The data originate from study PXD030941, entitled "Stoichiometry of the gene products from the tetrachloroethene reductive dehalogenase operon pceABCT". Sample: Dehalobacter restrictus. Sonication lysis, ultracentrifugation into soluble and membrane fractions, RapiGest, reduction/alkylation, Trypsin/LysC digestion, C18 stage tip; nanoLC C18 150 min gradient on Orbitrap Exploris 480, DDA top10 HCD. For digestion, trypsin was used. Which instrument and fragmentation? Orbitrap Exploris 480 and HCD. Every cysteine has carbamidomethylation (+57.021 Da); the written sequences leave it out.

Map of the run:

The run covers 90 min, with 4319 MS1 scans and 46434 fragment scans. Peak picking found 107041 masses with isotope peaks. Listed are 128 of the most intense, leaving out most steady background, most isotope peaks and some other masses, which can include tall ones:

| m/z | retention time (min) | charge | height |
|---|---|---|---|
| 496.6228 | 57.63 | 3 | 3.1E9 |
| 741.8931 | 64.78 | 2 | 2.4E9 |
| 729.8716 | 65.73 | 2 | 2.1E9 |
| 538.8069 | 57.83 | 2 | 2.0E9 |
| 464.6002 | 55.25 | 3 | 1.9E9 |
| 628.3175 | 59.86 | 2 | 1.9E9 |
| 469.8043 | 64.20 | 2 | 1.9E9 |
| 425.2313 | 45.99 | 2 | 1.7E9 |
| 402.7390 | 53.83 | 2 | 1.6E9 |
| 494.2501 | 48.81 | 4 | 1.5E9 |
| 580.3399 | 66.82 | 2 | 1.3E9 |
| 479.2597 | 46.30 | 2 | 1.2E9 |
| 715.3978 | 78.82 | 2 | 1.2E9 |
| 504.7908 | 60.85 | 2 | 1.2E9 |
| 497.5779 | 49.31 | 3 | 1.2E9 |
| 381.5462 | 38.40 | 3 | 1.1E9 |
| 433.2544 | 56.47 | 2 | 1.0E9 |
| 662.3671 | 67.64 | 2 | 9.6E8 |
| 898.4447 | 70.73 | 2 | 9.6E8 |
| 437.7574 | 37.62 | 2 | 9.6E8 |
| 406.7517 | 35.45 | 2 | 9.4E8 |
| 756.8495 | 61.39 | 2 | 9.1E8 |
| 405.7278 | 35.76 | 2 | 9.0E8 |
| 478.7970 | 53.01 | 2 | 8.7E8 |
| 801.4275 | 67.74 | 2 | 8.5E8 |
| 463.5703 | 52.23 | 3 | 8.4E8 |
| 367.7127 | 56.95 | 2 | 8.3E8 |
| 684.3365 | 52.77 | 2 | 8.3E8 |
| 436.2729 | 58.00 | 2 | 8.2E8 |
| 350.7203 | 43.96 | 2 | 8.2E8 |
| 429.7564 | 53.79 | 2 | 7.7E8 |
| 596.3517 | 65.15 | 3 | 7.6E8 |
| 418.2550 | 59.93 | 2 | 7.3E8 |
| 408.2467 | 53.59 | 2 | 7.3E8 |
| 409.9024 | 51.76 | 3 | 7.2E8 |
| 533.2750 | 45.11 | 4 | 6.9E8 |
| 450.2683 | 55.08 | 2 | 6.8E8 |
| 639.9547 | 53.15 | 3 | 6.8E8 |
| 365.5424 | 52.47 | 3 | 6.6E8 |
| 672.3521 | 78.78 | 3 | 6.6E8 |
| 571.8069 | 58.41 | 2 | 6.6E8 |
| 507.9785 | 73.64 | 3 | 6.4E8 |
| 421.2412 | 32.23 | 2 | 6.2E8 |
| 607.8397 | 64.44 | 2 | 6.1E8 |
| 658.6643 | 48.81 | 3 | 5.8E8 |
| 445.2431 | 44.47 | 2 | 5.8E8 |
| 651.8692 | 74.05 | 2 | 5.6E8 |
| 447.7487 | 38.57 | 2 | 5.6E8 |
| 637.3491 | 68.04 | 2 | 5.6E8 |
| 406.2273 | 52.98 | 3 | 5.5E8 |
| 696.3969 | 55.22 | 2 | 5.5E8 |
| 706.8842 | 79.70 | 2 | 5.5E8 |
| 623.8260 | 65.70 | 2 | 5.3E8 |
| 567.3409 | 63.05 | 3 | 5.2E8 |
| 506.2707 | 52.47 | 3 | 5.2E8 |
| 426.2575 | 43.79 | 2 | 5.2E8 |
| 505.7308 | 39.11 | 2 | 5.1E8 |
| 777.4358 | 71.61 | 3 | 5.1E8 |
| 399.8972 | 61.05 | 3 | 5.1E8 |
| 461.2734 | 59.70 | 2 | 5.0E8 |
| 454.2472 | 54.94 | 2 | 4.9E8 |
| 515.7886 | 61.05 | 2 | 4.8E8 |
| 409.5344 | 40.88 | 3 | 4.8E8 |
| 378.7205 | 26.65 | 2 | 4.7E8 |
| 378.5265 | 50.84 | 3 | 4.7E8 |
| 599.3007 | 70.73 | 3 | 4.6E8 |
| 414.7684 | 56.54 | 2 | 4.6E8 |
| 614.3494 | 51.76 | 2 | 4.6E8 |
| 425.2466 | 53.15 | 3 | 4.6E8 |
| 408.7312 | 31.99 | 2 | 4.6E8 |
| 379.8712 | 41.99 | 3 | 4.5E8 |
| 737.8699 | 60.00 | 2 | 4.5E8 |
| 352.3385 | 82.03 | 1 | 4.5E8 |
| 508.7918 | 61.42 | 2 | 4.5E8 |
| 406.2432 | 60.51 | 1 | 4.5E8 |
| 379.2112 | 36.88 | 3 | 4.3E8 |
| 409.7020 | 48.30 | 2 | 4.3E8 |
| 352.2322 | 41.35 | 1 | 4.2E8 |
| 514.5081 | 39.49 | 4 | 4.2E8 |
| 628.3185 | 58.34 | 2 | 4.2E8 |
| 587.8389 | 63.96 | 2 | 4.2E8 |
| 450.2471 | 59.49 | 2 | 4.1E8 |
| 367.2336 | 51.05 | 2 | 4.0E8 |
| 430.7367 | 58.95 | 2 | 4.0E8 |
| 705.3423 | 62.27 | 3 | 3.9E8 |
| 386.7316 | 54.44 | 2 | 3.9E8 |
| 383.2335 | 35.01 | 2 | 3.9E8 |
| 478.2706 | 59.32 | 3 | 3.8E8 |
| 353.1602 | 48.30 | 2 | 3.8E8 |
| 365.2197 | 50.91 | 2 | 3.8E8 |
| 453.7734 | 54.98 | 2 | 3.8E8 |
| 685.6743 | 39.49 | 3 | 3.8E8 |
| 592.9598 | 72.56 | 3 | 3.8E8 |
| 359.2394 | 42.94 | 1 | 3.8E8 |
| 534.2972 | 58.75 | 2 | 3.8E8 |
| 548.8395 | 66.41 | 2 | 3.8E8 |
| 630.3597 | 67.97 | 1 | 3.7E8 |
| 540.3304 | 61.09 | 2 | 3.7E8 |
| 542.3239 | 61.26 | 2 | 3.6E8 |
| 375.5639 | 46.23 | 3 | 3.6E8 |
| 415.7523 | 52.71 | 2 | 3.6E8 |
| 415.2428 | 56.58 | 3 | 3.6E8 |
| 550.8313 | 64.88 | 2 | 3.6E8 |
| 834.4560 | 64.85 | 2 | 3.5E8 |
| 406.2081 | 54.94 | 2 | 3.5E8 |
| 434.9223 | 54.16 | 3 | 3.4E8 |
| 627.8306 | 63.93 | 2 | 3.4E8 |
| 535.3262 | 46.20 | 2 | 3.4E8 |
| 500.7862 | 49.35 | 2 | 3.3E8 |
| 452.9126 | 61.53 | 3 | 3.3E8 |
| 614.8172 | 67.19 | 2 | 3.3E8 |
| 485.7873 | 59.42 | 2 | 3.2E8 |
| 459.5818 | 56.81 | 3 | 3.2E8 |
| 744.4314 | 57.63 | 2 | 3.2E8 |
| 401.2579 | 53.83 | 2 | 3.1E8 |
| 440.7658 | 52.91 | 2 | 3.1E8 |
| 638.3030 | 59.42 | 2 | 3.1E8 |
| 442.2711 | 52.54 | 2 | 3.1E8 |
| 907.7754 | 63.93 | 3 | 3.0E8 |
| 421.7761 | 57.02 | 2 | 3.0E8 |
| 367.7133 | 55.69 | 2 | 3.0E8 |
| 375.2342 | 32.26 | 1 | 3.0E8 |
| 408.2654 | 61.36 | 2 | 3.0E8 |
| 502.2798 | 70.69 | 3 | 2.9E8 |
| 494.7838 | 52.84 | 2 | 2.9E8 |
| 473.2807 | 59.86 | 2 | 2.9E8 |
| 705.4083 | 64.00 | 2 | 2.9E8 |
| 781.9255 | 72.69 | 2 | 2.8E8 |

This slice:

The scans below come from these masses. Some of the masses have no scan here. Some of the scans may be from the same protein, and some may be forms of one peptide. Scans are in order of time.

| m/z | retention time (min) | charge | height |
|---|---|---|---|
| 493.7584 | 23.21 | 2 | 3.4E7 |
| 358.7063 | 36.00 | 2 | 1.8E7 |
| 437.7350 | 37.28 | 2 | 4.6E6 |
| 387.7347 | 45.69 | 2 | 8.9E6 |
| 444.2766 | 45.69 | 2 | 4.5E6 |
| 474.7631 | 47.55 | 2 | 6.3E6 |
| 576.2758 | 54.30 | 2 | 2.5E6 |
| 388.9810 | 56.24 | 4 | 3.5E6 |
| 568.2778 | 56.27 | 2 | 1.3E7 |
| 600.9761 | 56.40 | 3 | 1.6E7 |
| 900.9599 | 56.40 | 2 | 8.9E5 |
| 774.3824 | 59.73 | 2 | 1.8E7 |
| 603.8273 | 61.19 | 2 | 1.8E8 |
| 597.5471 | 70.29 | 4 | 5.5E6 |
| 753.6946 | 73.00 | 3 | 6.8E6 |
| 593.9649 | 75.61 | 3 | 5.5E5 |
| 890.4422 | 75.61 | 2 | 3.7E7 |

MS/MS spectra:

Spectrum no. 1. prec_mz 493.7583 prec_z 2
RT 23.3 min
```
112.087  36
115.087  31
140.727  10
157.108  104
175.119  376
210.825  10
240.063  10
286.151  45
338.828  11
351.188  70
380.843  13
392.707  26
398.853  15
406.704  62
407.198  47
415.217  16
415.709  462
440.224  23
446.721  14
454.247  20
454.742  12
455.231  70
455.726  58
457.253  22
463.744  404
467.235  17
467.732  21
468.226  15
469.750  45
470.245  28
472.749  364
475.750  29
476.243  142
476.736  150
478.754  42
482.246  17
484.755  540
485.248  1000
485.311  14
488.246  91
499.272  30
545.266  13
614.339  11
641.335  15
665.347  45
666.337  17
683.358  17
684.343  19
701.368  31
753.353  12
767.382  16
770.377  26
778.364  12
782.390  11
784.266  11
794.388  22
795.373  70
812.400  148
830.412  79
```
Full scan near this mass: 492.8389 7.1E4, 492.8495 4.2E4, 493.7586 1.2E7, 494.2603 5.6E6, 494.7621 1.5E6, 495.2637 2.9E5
First choice: REGRPSER - 65%
Annotated peaks: y1 (175.119), y4 (488.246), y6 (701.368), y6++ (351.188), y7 (830.412), y7++ (415.709), b2 (286.151), b4 (499.272), b6 (683.358), b7 (812.400), b7++ (406.704), y1-H2O (157.108), y6-NH3 (684.343), y7-NH3++ (407.198), b4-NH3 (482.246), b6-H2O (665.347), b6-NH3 (666.337), b7-H2O (794.388), b7-NH3 (795.373), precursor-H2O++ (484.755), precursor-NH3++ (485.248), int. EGRP (440.224), imm(R-NH3) (112.087)

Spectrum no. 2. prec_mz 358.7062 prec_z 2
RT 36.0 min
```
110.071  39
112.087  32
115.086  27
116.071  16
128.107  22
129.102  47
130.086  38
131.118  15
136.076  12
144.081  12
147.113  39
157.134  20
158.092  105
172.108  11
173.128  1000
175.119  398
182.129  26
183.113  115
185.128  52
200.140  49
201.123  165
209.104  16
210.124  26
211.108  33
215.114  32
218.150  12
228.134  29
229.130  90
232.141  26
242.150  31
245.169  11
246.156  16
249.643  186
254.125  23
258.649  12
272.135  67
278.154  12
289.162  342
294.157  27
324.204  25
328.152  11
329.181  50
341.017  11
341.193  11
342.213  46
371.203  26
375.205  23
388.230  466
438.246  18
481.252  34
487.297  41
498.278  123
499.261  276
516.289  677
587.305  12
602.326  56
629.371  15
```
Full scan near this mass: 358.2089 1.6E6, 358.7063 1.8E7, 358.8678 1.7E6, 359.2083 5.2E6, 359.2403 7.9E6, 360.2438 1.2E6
First choice: SLQVGGR - 50%; else SIQVGGR - 50%
I/L variants: identical fragment masses.
Annotated peaks under the best match: y1 (175.119), y2 (232.141), y3 (289.162), y4 (388.230), y5 (516.289), y5++ (258.649), y6 (629.371), b2 (201.123), b3 (329.181), y1-NH3 (158.092), y2-NH3 (215.114), y3-NH3 (272.135), y4-NH3 (371.203), y5-NH3 (499.261), b2-H2O (183.113), a2 (173.128), int. QV-CO (200.140), int. QV (228.134), int. LQ (242.150), imm(R-NH3) (112.087)

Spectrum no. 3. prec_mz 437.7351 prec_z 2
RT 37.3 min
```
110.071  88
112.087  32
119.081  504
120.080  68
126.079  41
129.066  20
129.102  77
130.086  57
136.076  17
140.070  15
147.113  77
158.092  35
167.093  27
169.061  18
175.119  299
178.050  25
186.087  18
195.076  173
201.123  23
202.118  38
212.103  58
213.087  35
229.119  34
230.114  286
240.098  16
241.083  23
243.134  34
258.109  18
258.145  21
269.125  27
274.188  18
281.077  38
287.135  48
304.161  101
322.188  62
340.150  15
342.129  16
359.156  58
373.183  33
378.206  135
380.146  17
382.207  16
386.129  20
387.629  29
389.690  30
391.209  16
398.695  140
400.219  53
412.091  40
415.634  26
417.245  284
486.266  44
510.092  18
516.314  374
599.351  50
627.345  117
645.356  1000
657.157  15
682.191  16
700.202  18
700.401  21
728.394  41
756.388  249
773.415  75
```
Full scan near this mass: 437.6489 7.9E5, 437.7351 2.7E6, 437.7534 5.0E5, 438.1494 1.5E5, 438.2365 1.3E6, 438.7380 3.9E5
First choice: TQEVLER - 99%
Annotated peaks: y1 (175.119), y2 (304.161), y3 (417.245), y4 (516.314), y5 (645.356), y6 (773.415), b2 (230.114), b3 (359.156), y1-NH3 (158.092), y2-NH3 (287.135), y3-NH3 (400.219), y5-H2O (627.345), y6-NH3 (756.388), y6-H2O++ (378.206), b2-H2O (212.103), b2-NH3 (213.087), b3-NH3 (342.129), a2 (202.118), int. EV-CO (201.123), int. EV (229.119), int. QE-H2O (240.098), int. LE (243.134), int. QE (258.109), imm(R-NH3) (112.087)

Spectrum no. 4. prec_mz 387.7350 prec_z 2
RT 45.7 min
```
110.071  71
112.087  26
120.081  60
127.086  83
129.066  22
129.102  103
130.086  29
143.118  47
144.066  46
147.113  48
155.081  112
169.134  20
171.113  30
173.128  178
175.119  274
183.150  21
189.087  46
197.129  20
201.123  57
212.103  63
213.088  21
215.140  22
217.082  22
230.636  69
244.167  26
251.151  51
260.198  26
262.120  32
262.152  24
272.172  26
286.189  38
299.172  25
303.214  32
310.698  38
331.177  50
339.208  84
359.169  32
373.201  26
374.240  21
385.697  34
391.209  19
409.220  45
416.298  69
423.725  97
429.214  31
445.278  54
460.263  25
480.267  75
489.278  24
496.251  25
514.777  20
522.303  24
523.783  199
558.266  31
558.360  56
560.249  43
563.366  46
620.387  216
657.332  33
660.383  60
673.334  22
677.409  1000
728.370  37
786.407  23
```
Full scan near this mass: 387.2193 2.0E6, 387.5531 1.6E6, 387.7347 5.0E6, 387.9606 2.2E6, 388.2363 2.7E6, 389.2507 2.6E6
First choice: PGGFIKR - 99%
Annotated peaks: y1 (175.119), y2 (303.214), y3 (416.298), y4 (563.366), y5 (620.387), y5++ (310.698), y6 (677.409), y6++ (339.208), b2 (155.081), b3 (212.103), b4 (359.169), y2-NH3 (286.189), y6-NH3 (660.383), a2 (127.086), a4 (331.177), int. GGF (262.120), imm(R-NH3) (112.087), imm(F) (120.081)

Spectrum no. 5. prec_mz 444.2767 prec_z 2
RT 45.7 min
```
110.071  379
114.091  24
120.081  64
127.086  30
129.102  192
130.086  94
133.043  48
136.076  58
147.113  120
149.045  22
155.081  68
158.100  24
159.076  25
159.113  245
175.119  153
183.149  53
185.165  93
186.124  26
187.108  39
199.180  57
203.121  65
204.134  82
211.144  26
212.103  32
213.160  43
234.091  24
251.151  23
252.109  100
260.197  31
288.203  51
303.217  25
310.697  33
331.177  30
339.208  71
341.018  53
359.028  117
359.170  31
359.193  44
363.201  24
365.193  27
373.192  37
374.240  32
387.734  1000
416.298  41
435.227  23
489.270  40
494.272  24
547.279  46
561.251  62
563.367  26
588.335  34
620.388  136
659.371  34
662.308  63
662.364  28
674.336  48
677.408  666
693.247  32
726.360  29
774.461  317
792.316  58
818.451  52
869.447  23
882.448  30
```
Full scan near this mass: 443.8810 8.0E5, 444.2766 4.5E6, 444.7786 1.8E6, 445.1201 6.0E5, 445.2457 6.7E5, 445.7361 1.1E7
Against scan 4, the neutral mass is about 113.08 Da heavier. The two peak together, so the shorter may have broken off the longer in the ion source. The peaks in common include scan 4's y1, y2, y3, y4, y5, y5++, y6 and y6++.
First choice: IPGGFIKR - 99%
Annotated peaks: y1 (175.119), y2 (303.217), y3 (416.298), y4 (563.367), y5 (620.388), y5++ (310.697), y6 (677.408), y6++ (339.208), y7 (774.461), y7++ (387.734), b2 (211.144), a2 (183.149), int. PG-CO (127.086), int. PG (155.081), int. PGG (212.103), int. PGGF (359.170), imm(F) (120.081)

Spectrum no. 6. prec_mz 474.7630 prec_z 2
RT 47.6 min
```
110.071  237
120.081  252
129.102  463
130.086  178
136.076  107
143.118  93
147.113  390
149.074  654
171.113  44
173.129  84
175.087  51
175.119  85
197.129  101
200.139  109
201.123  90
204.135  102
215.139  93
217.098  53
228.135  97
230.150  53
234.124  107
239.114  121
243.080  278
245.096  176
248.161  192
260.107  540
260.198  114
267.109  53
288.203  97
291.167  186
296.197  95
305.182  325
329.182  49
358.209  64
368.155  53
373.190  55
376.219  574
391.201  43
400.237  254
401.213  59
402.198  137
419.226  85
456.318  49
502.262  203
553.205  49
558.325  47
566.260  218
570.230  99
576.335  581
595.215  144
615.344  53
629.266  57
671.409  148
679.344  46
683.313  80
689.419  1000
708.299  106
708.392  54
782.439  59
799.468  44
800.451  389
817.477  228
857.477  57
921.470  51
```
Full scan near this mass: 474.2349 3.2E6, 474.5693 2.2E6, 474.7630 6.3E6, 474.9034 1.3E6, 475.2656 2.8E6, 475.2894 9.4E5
First choice: MQLTVAGTK - 99%
Annotated peaks: y1 (147.113), y2 (248.161), y3 (305.182), y4 (376.219), y6 (576.335), y7 (689.419), y8 (817.477), b2 (260.107), b3 (373.190), y1-H2O (129.102), y1-NH3 (130.086), y2-H2O (230.150), y4-H2O (358.209), y6-H2O (558.325), y7-H2O (671.409), y8-H2O (799.468), y8-NH3 (800.451), y8-H2O++ (400.237), b2-NH3 (243.080), int. VA-CO (143.118), int. VA (171.113), int. TV-CO (173.129), int. LT-H2O (197.129), int. TV (201.123), int. LT (215.139), int. VAG (228.135), int. TVAG (329.182)
Likely also present: NFTHELIM(ox)QSGK/3 at m/z 474.23, with y2 (204.135), y3 (291.167), y4 (419.226), y5 (566.260), b5 (629.266), y6 (679.344), y8 (921.470)

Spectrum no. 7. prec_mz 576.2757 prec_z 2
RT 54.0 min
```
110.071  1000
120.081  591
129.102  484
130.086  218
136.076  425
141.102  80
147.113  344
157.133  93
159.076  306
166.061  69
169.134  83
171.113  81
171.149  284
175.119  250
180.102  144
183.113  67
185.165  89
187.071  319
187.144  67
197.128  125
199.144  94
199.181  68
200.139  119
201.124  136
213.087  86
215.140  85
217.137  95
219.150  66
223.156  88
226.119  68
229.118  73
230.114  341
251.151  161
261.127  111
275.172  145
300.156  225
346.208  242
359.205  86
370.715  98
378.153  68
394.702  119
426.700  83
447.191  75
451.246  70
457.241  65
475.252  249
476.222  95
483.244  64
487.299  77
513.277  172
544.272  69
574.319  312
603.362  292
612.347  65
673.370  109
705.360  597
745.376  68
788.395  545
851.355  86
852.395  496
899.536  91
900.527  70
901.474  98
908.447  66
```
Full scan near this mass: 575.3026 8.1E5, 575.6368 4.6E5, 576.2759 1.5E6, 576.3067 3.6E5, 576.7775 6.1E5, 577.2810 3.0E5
First choice: DAIM(ox)MVEAGAK - 99%
Annotated peaks: y1 (147.113), y3 (275.172), y4 (346.208), y5 (475.252), y6 (574.319), y7 (705.360), y8 (852.395), y8++ (426.700), y9++ (483.244), b2 (187.071), b3 (300.156), b4 (447.191), y1-H2O (129.102), y1-NH3 (130.086), y2-H2O (200.139), y2-NH3 (201.124), y5-H2O (457.241), y8-CH4SO (788.395), y8-CH4SO++ (394.702), y9-CH4SO++ (451.246), a2 (159.076), precursor-CH4SO++ (544.272), int. M(ox)MV (378.153)

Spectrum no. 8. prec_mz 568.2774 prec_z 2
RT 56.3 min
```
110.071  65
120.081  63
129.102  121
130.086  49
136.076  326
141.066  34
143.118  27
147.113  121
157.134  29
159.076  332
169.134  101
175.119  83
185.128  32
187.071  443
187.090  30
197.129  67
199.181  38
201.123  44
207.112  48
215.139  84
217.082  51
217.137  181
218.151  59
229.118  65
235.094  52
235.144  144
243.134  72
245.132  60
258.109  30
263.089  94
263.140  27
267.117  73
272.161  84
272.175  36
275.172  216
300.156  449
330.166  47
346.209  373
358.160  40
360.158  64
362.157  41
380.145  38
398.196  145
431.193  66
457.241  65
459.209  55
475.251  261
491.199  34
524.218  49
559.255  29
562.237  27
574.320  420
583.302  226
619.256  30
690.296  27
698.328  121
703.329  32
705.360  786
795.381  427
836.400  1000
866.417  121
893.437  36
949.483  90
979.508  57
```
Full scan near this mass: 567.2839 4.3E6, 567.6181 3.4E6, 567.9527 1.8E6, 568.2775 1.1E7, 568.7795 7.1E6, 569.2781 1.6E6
Against scan 7, the neutral mass is about 16.00 Da lighter. The peaks in common include scan 7's b2, b3, y1, y3, y4, y5, y6 and y7. Moved by the same mass: scan 7's b4 to 431.193, y8 to 836.400.
First choice: DAIMMVEAGAK - 99%
Annotated peaks: y1 (147.113), y2 (218.151), y3 (275.172), y4 (346.209), y5 (475.251), y6 (574.320), y7 (705.360), y8 (836.400), y9 (949.483), b2 (187.071), b3 (300.156), b4 (431.193), b5 (562.237), y1-H2O (129.102), y1-NH3 (130.086), y2-NH3 (201.123), y5-H2O (457.241), a2 (159.076), a3 (272.161), int. AI-CO (157.134), int. AI (185.128), int. IM-CO (217.137), int. VE (229.118), int. MM-CO (235.094), int. IM (245.132), int. EAG (258.109), int. MM (263.089), int. MVE (360.158), int. MMV (362.157), int. MMVE (491.199)

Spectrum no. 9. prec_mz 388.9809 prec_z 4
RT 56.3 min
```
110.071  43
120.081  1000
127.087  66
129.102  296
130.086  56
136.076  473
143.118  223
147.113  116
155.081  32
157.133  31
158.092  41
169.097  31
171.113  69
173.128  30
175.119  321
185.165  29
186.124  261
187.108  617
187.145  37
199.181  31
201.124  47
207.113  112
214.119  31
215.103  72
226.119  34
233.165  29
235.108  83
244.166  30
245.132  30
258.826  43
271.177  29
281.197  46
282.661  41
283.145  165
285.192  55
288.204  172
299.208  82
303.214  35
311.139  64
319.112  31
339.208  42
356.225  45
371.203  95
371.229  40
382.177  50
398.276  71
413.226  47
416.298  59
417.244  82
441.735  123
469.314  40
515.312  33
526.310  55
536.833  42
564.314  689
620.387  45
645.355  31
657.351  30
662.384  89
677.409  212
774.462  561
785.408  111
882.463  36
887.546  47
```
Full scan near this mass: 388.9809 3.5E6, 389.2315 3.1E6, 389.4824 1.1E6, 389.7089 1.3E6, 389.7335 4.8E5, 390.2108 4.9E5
Compared with scan 5, this peptide measures about 665.36 Da heavier. Recurring here: that scan's y1, y2, y3, y5, y6, y6++ and y7.
First choice: FYAVGKIPGGFIKR - 99%
Annotated peaks: y1 (175.119), y2 (303.214), y3 (416.298), y5 (620.387), y6 (677.409), y6++ (339.208), y7 (774.462), y7+++ (258.826), y8 (887.546), y10++ (536.833), b2 (311.139), b3 (382.177), y1-NH3 (158.092), a2 (283.145), int. PG-CO (127.087), int. AV-CO (143.118), int. PG (155.081), int. AV (171.113), int. GK (186.124), int. YA-CO (207.113), int. YA (235.108), int. VGK (285.192), int. GKI (299.208), int. VGKI (398.276), imm(F) (120.081), imm(Y) (136.076)

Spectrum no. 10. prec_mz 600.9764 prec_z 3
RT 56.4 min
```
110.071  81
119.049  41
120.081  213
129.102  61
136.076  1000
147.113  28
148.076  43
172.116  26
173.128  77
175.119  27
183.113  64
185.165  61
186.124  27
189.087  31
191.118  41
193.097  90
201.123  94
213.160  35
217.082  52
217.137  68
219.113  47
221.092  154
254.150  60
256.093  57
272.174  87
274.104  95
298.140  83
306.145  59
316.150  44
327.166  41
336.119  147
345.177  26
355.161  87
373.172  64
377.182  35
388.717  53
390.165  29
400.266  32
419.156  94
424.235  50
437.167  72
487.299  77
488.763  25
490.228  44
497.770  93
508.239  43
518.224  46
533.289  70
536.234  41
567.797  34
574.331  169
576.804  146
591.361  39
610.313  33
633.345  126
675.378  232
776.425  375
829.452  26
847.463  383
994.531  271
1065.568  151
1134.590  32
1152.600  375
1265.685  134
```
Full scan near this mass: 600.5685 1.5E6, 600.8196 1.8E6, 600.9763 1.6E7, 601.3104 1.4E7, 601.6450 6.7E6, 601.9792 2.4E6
First choice: YGDTVISAFATTSSKPR - 99%
Annotated peaks: y1 (175.119), y2 (272.174), y3 (400.266), y4 (487.299), y5 (574.331), y6 (675.378), y7 (776.425), y7++ (388.717), y8 (847.463), y8++ (424.235), y9 (994.531), y9++ (497.770), y10 (1065.568), y10++ (533.289), y11 (1152.600), y11++ (576.804), y12 (1265.685), y12++ (633.345), b2 (221.092), b3 (336.119), b4 (437.167), b5 (536.234), y8-H2O (829.452), y9-H2O++ (488.763), y11-H2O (1134.590), y11-H2O++ (567.797), b4-H2O (419.156), b5-H2O (518.224), a2 (193.097), a5 (508.239), int. TV-CO (173.128), int. TV-H2O (183.113), int. VI-CO (185.165), int. TS (189.087), int. AF-CO (191.118), int. TV (201.123), int. VI (213.160), int. DT (217.082), int. AF (219.113), int. GDT-H2O (256.093), int. GDT (274.104), int. DTV-H2O (298.140), int. SAF (306.145), int. DTV (316.150), int. GDTV (373.172), int. SAFA (377.182), imm(F) (120.081), imm(Y) (136.076)

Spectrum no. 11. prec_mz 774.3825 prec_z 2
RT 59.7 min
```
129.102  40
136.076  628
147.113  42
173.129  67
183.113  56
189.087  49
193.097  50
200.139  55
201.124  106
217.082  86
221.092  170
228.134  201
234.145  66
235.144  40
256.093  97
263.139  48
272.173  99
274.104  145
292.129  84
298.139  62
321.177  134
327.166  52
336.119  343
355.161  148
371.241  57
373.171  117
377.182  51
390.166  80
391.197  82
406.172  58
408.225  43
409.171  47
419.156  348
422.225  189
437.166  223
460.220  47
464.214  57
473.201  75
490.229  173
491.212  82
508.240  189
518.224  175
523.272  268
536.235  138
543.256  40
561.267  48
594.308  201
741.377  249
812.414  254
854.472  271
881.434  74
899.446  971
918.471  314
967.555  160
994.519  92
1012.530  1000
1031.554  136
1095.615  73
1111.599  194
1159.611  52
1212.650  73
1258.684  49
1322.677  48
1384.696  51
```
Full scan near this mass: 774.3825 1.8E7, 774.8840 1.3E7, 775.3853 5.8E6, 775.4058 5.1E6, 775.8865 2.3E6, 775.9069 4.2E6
Against scan 10, the neutral mass is about 253.16 Da lighter. Recurring here: that scan's b2, b3, b4 and b5. Moved by the same mass: scan 10's y3 to 147.113 (y1 here), y4 to 234.145 (y2 here), y5 to 321.177 (y3 here), y6 to 422.225 (y4 here), y7 to 523.272 (y5 here).
First choice: YGDTVISAFATTSSK - 99%
Annotated peaks: y1 (147.113), y2 (234.145), y3 (321.177), y4 (422.225), y5 (523.272), y6 (594.308), y7 (741.377), y8 (812.414), y9 (899.446), y10 (1012.530), y11 (1111.599), y12 (1212.650), y14 (1384.696), b2 (221.092), b3 (336.119), b4 (437.166), b5 (536.235), y1-H2O (129.102), y9-H2O (881.434), y10-H2O (994.519), b4-H2O (419.156), b5-H2O (518.224), a2 (193.097), a4 (409.171), a5 (508.240), int. TV-CO (173.129), int. TV-H2O (183.113), int. TS (189.087), int. TV (201.124), int. DT (217.082), int. GDT-H2O (256.093), int. GDT (274.104), int. GDTV (373.171), int. SAFA (377.182), int. AFAT (391.197), imm(Y) (136.076)

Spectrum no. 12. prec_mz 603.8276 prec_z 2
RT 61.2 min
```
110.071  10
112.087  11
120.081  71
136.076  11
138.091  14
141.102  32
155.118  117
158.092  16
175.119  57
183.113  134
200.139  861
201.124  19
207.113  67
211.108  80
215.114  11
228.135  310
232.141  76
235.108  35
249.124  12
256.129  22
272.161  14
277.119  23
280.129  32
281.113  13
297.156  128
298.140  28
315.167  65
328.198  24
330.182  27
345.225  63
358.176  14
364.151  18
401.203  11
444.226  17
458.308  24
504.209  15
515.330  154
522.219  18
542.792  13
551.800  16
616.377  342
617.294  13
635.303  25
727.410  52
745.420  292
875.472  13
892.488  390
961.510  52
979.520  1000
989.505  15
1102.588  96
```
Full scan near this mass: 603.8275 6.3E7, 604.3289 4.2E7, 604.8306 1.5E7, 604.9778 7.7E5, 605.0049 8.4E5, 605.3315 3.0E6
First choice: NLSFETGIIGR - 99%
Annotated peaks: y1 (175.119), y2 (232.141), y3 (345.225), y4 (458.308), y5 (515.330), y6 (616.377), y7 (745.420), y8 (892.488), y9 (979.520), b2 (228.135), b3 (315.167), y1-NH3 (158.092), y2-NH3 (215.114), y3-NH3 (328.198), y7-H2O (727.410), y9-H2O (961.510), b2-NH3 (211.108), b3-H2O (297.156), b3-NH3 (298.140), b4-H2O (444.226), a2 (200.139), int. LS-H2O (183.113), int. LS (201.124), int. SF-CO (207.113), int. SF (235.108), int. FE-CO (249.124), int. TGI (272.161), int. FE (277.119), int. SFE (364.151), int. ETGI (401.203), imm(R-NH3) (112.087), imm(F) (120.081)

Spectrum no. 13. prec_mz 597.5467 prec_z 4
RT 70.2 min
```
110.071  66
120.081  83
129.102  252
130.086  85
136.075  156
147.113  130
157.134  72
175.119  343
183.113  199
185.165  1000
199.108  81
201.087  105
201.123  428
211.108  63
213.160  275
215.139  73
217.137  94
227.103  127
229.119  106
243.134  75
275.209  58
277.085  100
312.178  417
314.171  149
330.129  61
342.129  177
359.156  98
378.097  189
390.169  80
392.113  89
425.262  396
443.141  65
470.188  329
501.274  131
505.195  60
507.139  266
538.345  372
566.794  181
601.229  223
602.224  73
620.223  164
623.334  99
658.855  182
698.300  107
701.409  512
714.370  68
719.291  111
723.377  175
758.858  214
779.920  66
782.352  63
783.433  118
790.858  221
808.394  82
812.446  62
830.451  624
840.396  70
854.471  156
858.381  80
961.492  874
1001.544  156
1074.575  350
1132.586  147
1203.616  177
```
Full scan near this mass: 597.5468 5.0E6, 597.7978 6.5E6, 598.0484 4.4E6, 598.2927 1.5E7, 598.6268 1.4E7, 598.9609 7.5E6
First choice: EVPEDQMLEAIMFAHEEIKK - 99%
Annotated peaks: y1 (147.113), y2 (275.209), y6 (783.433), y7 (854.471), y8 (1001.544), y8++ (501.274), y9 (1132.586), y9++ (566.794), y10++ (623.334), y11++ (658.855), y12++ (723.377), y13++ (779.920), b2 (229.119), b6 (698.300), y1-H2O (129.102), y1-NH3 (130.086), y12-H2O++ (714.370), b2-H2O (211.108), a2 (201.123), int. LEA (314.171), int. PED (342.129), int. PEDQ (470.188), int. PEDQM (601.229), imm(H) (110.071), imm(F) (120.081)
Likely also present: IVDDM(ox)ELMEYLIHR/3 at m/z 598.29, with y1 (175.119), b2 (213.160), y2 (312.178), y3 (425.262), y4 (538.345), y5 (701.409), b6 (719.291), y6 (830.451), y7 (961.492), y8 (1074.575), y9 (1203.616)

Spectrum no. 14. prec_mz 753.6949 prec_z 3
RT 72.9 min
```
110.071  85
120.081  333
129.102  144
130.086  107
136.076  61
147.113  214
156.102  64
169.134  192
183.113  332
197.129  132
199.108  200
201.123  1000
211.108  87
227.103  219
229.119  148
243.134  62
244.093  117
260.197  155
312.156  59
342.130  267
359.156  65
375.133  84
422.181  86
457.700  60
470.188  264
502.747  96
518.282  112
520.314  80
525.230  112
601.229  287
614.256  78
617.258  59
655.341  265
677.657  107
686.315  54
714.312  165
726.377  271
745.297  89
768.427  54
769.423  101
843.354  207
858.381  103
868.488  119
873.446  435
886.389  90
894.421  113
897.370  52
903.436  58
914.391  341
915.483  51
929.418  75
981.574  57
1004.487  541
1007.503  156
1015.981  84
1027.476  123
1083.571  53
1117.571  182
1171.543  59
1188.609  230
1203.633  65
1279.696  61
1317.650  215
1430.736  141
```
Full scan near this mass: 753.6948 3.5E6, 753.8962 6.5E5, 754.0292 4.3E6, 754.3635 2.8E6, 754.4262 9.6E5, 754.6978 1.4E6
Relative to scan 13, this peptide measures about 128.09 Da lighter. Shared peaks include scan 13's b2 and y1. Shifted by that mass, divided by the ion's charge: scan 13's y6 to 655.341 (y5 here), y7 to 726.377 (y6 here), y8 to 873.446 (y7 here), y9 to 1004.487 (y8 here), y9++ to 502.747 (y8++ here).
First choice: EVPEDQMLEAIMFAHEEIK - 99%
Annotated peaks: y1 (147.113), y2 (260.197), y4 (518.282), y5 (655.341), y6 (726.377), y7 (873.446), y8 (1004.487), y8++ (502.747), y9 (1117.571), y10 (1188.609), y11 (1317.650), y12 (1430.736), y17++ (1015.981), y17+++ (677.657), b2 (229.119), y1-H2O (129.102), y1-NH3 (130.086), y15-NH3++ (894.421), b2-H2O (211.108), a2 (201.123), int. VP-CO (169.134), int. VP (197.129), int. PE-CO (199.108), int. PE (227.103), int. LE (243.134), int. DQ (244.093), int. PED (342.130), int. DQM (375.133), int. PEDQ (470.188), int. PEDQM (601.229), int. PEDQML (714.312), imm(H) (110.071), imm(F) (120.081)

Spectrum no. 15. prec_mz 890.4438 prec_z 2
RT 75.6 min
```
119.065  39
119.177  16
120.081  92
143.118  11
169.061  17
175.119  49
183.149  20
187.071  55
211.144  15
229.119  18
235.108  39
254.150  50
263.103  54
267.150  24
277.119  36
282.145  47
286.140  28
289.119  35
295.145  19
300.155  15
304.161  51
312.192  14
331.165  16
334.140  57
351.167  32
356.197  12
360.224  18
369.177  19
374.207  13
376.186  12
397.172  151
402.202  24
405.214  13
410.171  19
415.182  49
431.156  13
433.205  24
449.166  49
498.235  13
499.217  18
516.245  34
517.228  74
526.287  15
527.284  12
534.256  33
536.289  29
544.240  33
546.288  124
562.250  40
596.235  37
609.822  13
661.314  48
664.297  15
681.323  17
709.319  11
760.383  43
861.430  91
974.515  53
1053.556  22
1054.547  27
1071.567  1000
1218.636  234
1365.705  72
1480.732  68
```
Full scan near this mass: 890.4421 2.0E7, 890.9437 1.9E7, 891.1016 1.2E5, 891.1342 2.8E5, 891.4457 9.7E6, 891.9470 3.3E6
First choice: EGIDFFPLTVDLEER - 99%
Annotated peaks: y1 (175.119), y2 (304.161), y3 (433.205), y4 (546.288), y5 (661.314), y6 (760.383), y7 (861.430), y8 (974.515), y9 (1071.567), y9++ (536.289), y10 (1218.636), y10++ (609.822), y11 (1365.705), y12 (1480.732), b2 (187.071), b3 (300.155), b4 (415.182), b5 (562.250), b6 (709.319), y9-H2O (1053.556), y9-NH3 (1054.547), y9-H2O++ (527.284), b2-H2O (169.061), b3-H2O (282.145), b4-H2O (397.172), b5-H2O (544.240), a5 (534.256), a6 (681.323), int. PL-CO (183.149), int. PL (211.144), int. ID (229.119), int. DF-CO (235.108), int. DF (263.103), int. FF-CO (267.150), int. GID (286.140), int. FF (295.145), int. PLT (312.192), int. IDF (376.186), int. DFF (410.171), int. PLTVD (526.287), imm(F) (120.081)

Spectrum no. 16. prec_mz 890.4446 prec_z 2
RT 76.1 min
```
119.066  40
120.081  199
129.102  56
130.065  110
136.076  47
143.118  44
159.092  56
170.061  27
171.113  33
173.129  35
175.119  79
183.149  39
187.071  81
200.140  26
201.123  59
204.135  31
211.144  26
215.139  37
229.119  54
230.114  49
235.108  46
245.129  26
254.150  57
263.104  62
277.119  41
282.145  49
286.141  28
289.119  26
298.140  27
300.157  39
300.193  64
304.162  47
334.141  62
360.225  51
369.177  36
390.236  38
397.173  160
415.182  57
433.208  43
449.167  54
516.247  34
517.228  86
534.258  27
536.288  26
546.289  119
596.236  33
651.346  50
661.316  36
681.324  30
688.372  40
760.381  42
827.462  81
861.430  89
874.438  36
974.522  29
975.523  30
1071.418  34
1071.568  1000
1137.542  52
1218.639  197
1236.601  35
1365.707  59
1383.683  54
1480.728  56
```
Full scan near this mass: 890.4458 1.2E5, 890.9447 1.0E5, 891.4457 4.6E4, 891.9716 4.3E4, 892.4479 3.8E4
The same precursor as scan 15. Shared peaks include that scan's y6, y7, y8, y9, y9++, y10, y11 and y12.
First choice: EGIDFFPLTVDLEER - 99%
Annotated peaks: y1 (175.119), y2 (304.162), y3 (433.208), y4 (546.289), y5 (661.316), y6 (760.381), y7 (861.430), y8 (974.522), y9 (1071.568), y9++ (536.288), y10 (1218.639), y11 (1365.707), y12 (1480.728), b2 (187.071), b3 (300.157), b4 (415.182), b3-H2O (282.145), b4-H2O (397.173), int. GI-CO (143.118), int. GI (171.113), int. TV-CO (173.129), int. PL-CO (183.149), int. TV (201.123), int. PL (211.144), int. LT (215.139), int. ID (229.119), int. DF-CO (235.108), int. FP (245.129), int. DF (263.104), int. GID (286.141), imm(F) (120.081), y8 isotope (975.523)

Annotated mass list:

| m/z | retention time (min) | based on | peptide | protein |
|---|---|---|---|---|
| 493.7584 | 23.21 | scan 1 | REGRPSER (uncertain) | pnp, if the peptide is right |
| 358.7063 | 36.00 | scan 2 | SLQVGGR (I or L uncertain) | pnp |
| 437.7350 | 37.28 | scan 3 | TQEVLER | pnp |
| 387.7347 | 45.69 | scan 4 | PGGFIKR | pnp |
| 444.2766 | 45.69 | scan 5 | IPGGFIKR | pnp |
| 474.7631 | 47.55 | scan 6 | MQLTVAGTK | pnp |
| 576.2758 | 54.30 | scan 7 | DAIM(ox)MVEAGAK | pnp |
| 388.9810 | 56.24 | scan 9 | FYAVGKIPGGFIKR | pnp |
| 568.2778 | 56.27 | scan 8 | DAIMMVEAGAK | pnp |
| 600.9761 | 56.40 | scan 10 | YGDTVISAFATTSSKPR | pnp |
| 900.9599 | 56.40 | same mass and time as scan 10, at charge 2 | YGDTVISAFATTSSKPR | pnp |
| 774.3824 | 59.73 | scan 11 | YGDTVISAFATTSSK | pnp |
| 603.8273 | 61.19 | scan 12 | NLSFETGIIGR | pnp |
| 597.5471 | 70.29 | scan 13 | EVPEDQMLEAIMFAHEEIKK | pnp |
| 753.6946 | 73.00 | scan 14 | EVPEDQMLEAIMFAHEEIK | pnp |
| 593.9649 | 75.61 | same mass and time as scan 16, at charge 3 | EGIDFFPLTVDLEER | pnp |
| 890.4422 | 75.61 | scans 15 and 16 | EGIDFFPLTVDLEER | pnp |

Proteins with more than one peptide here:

- Scans 2, 3, 4, 5, 6, 7, 8, 9, 10, 11, 12, 13, 14, 15 and 16: 13 peptides of Polyribonucleotide nucleotidyltransferase (pnp, A0A857DHG3). These scans cover residues 2-26, 36-81 and 176-215 of its 712 residues. Scan 1 may belong here too.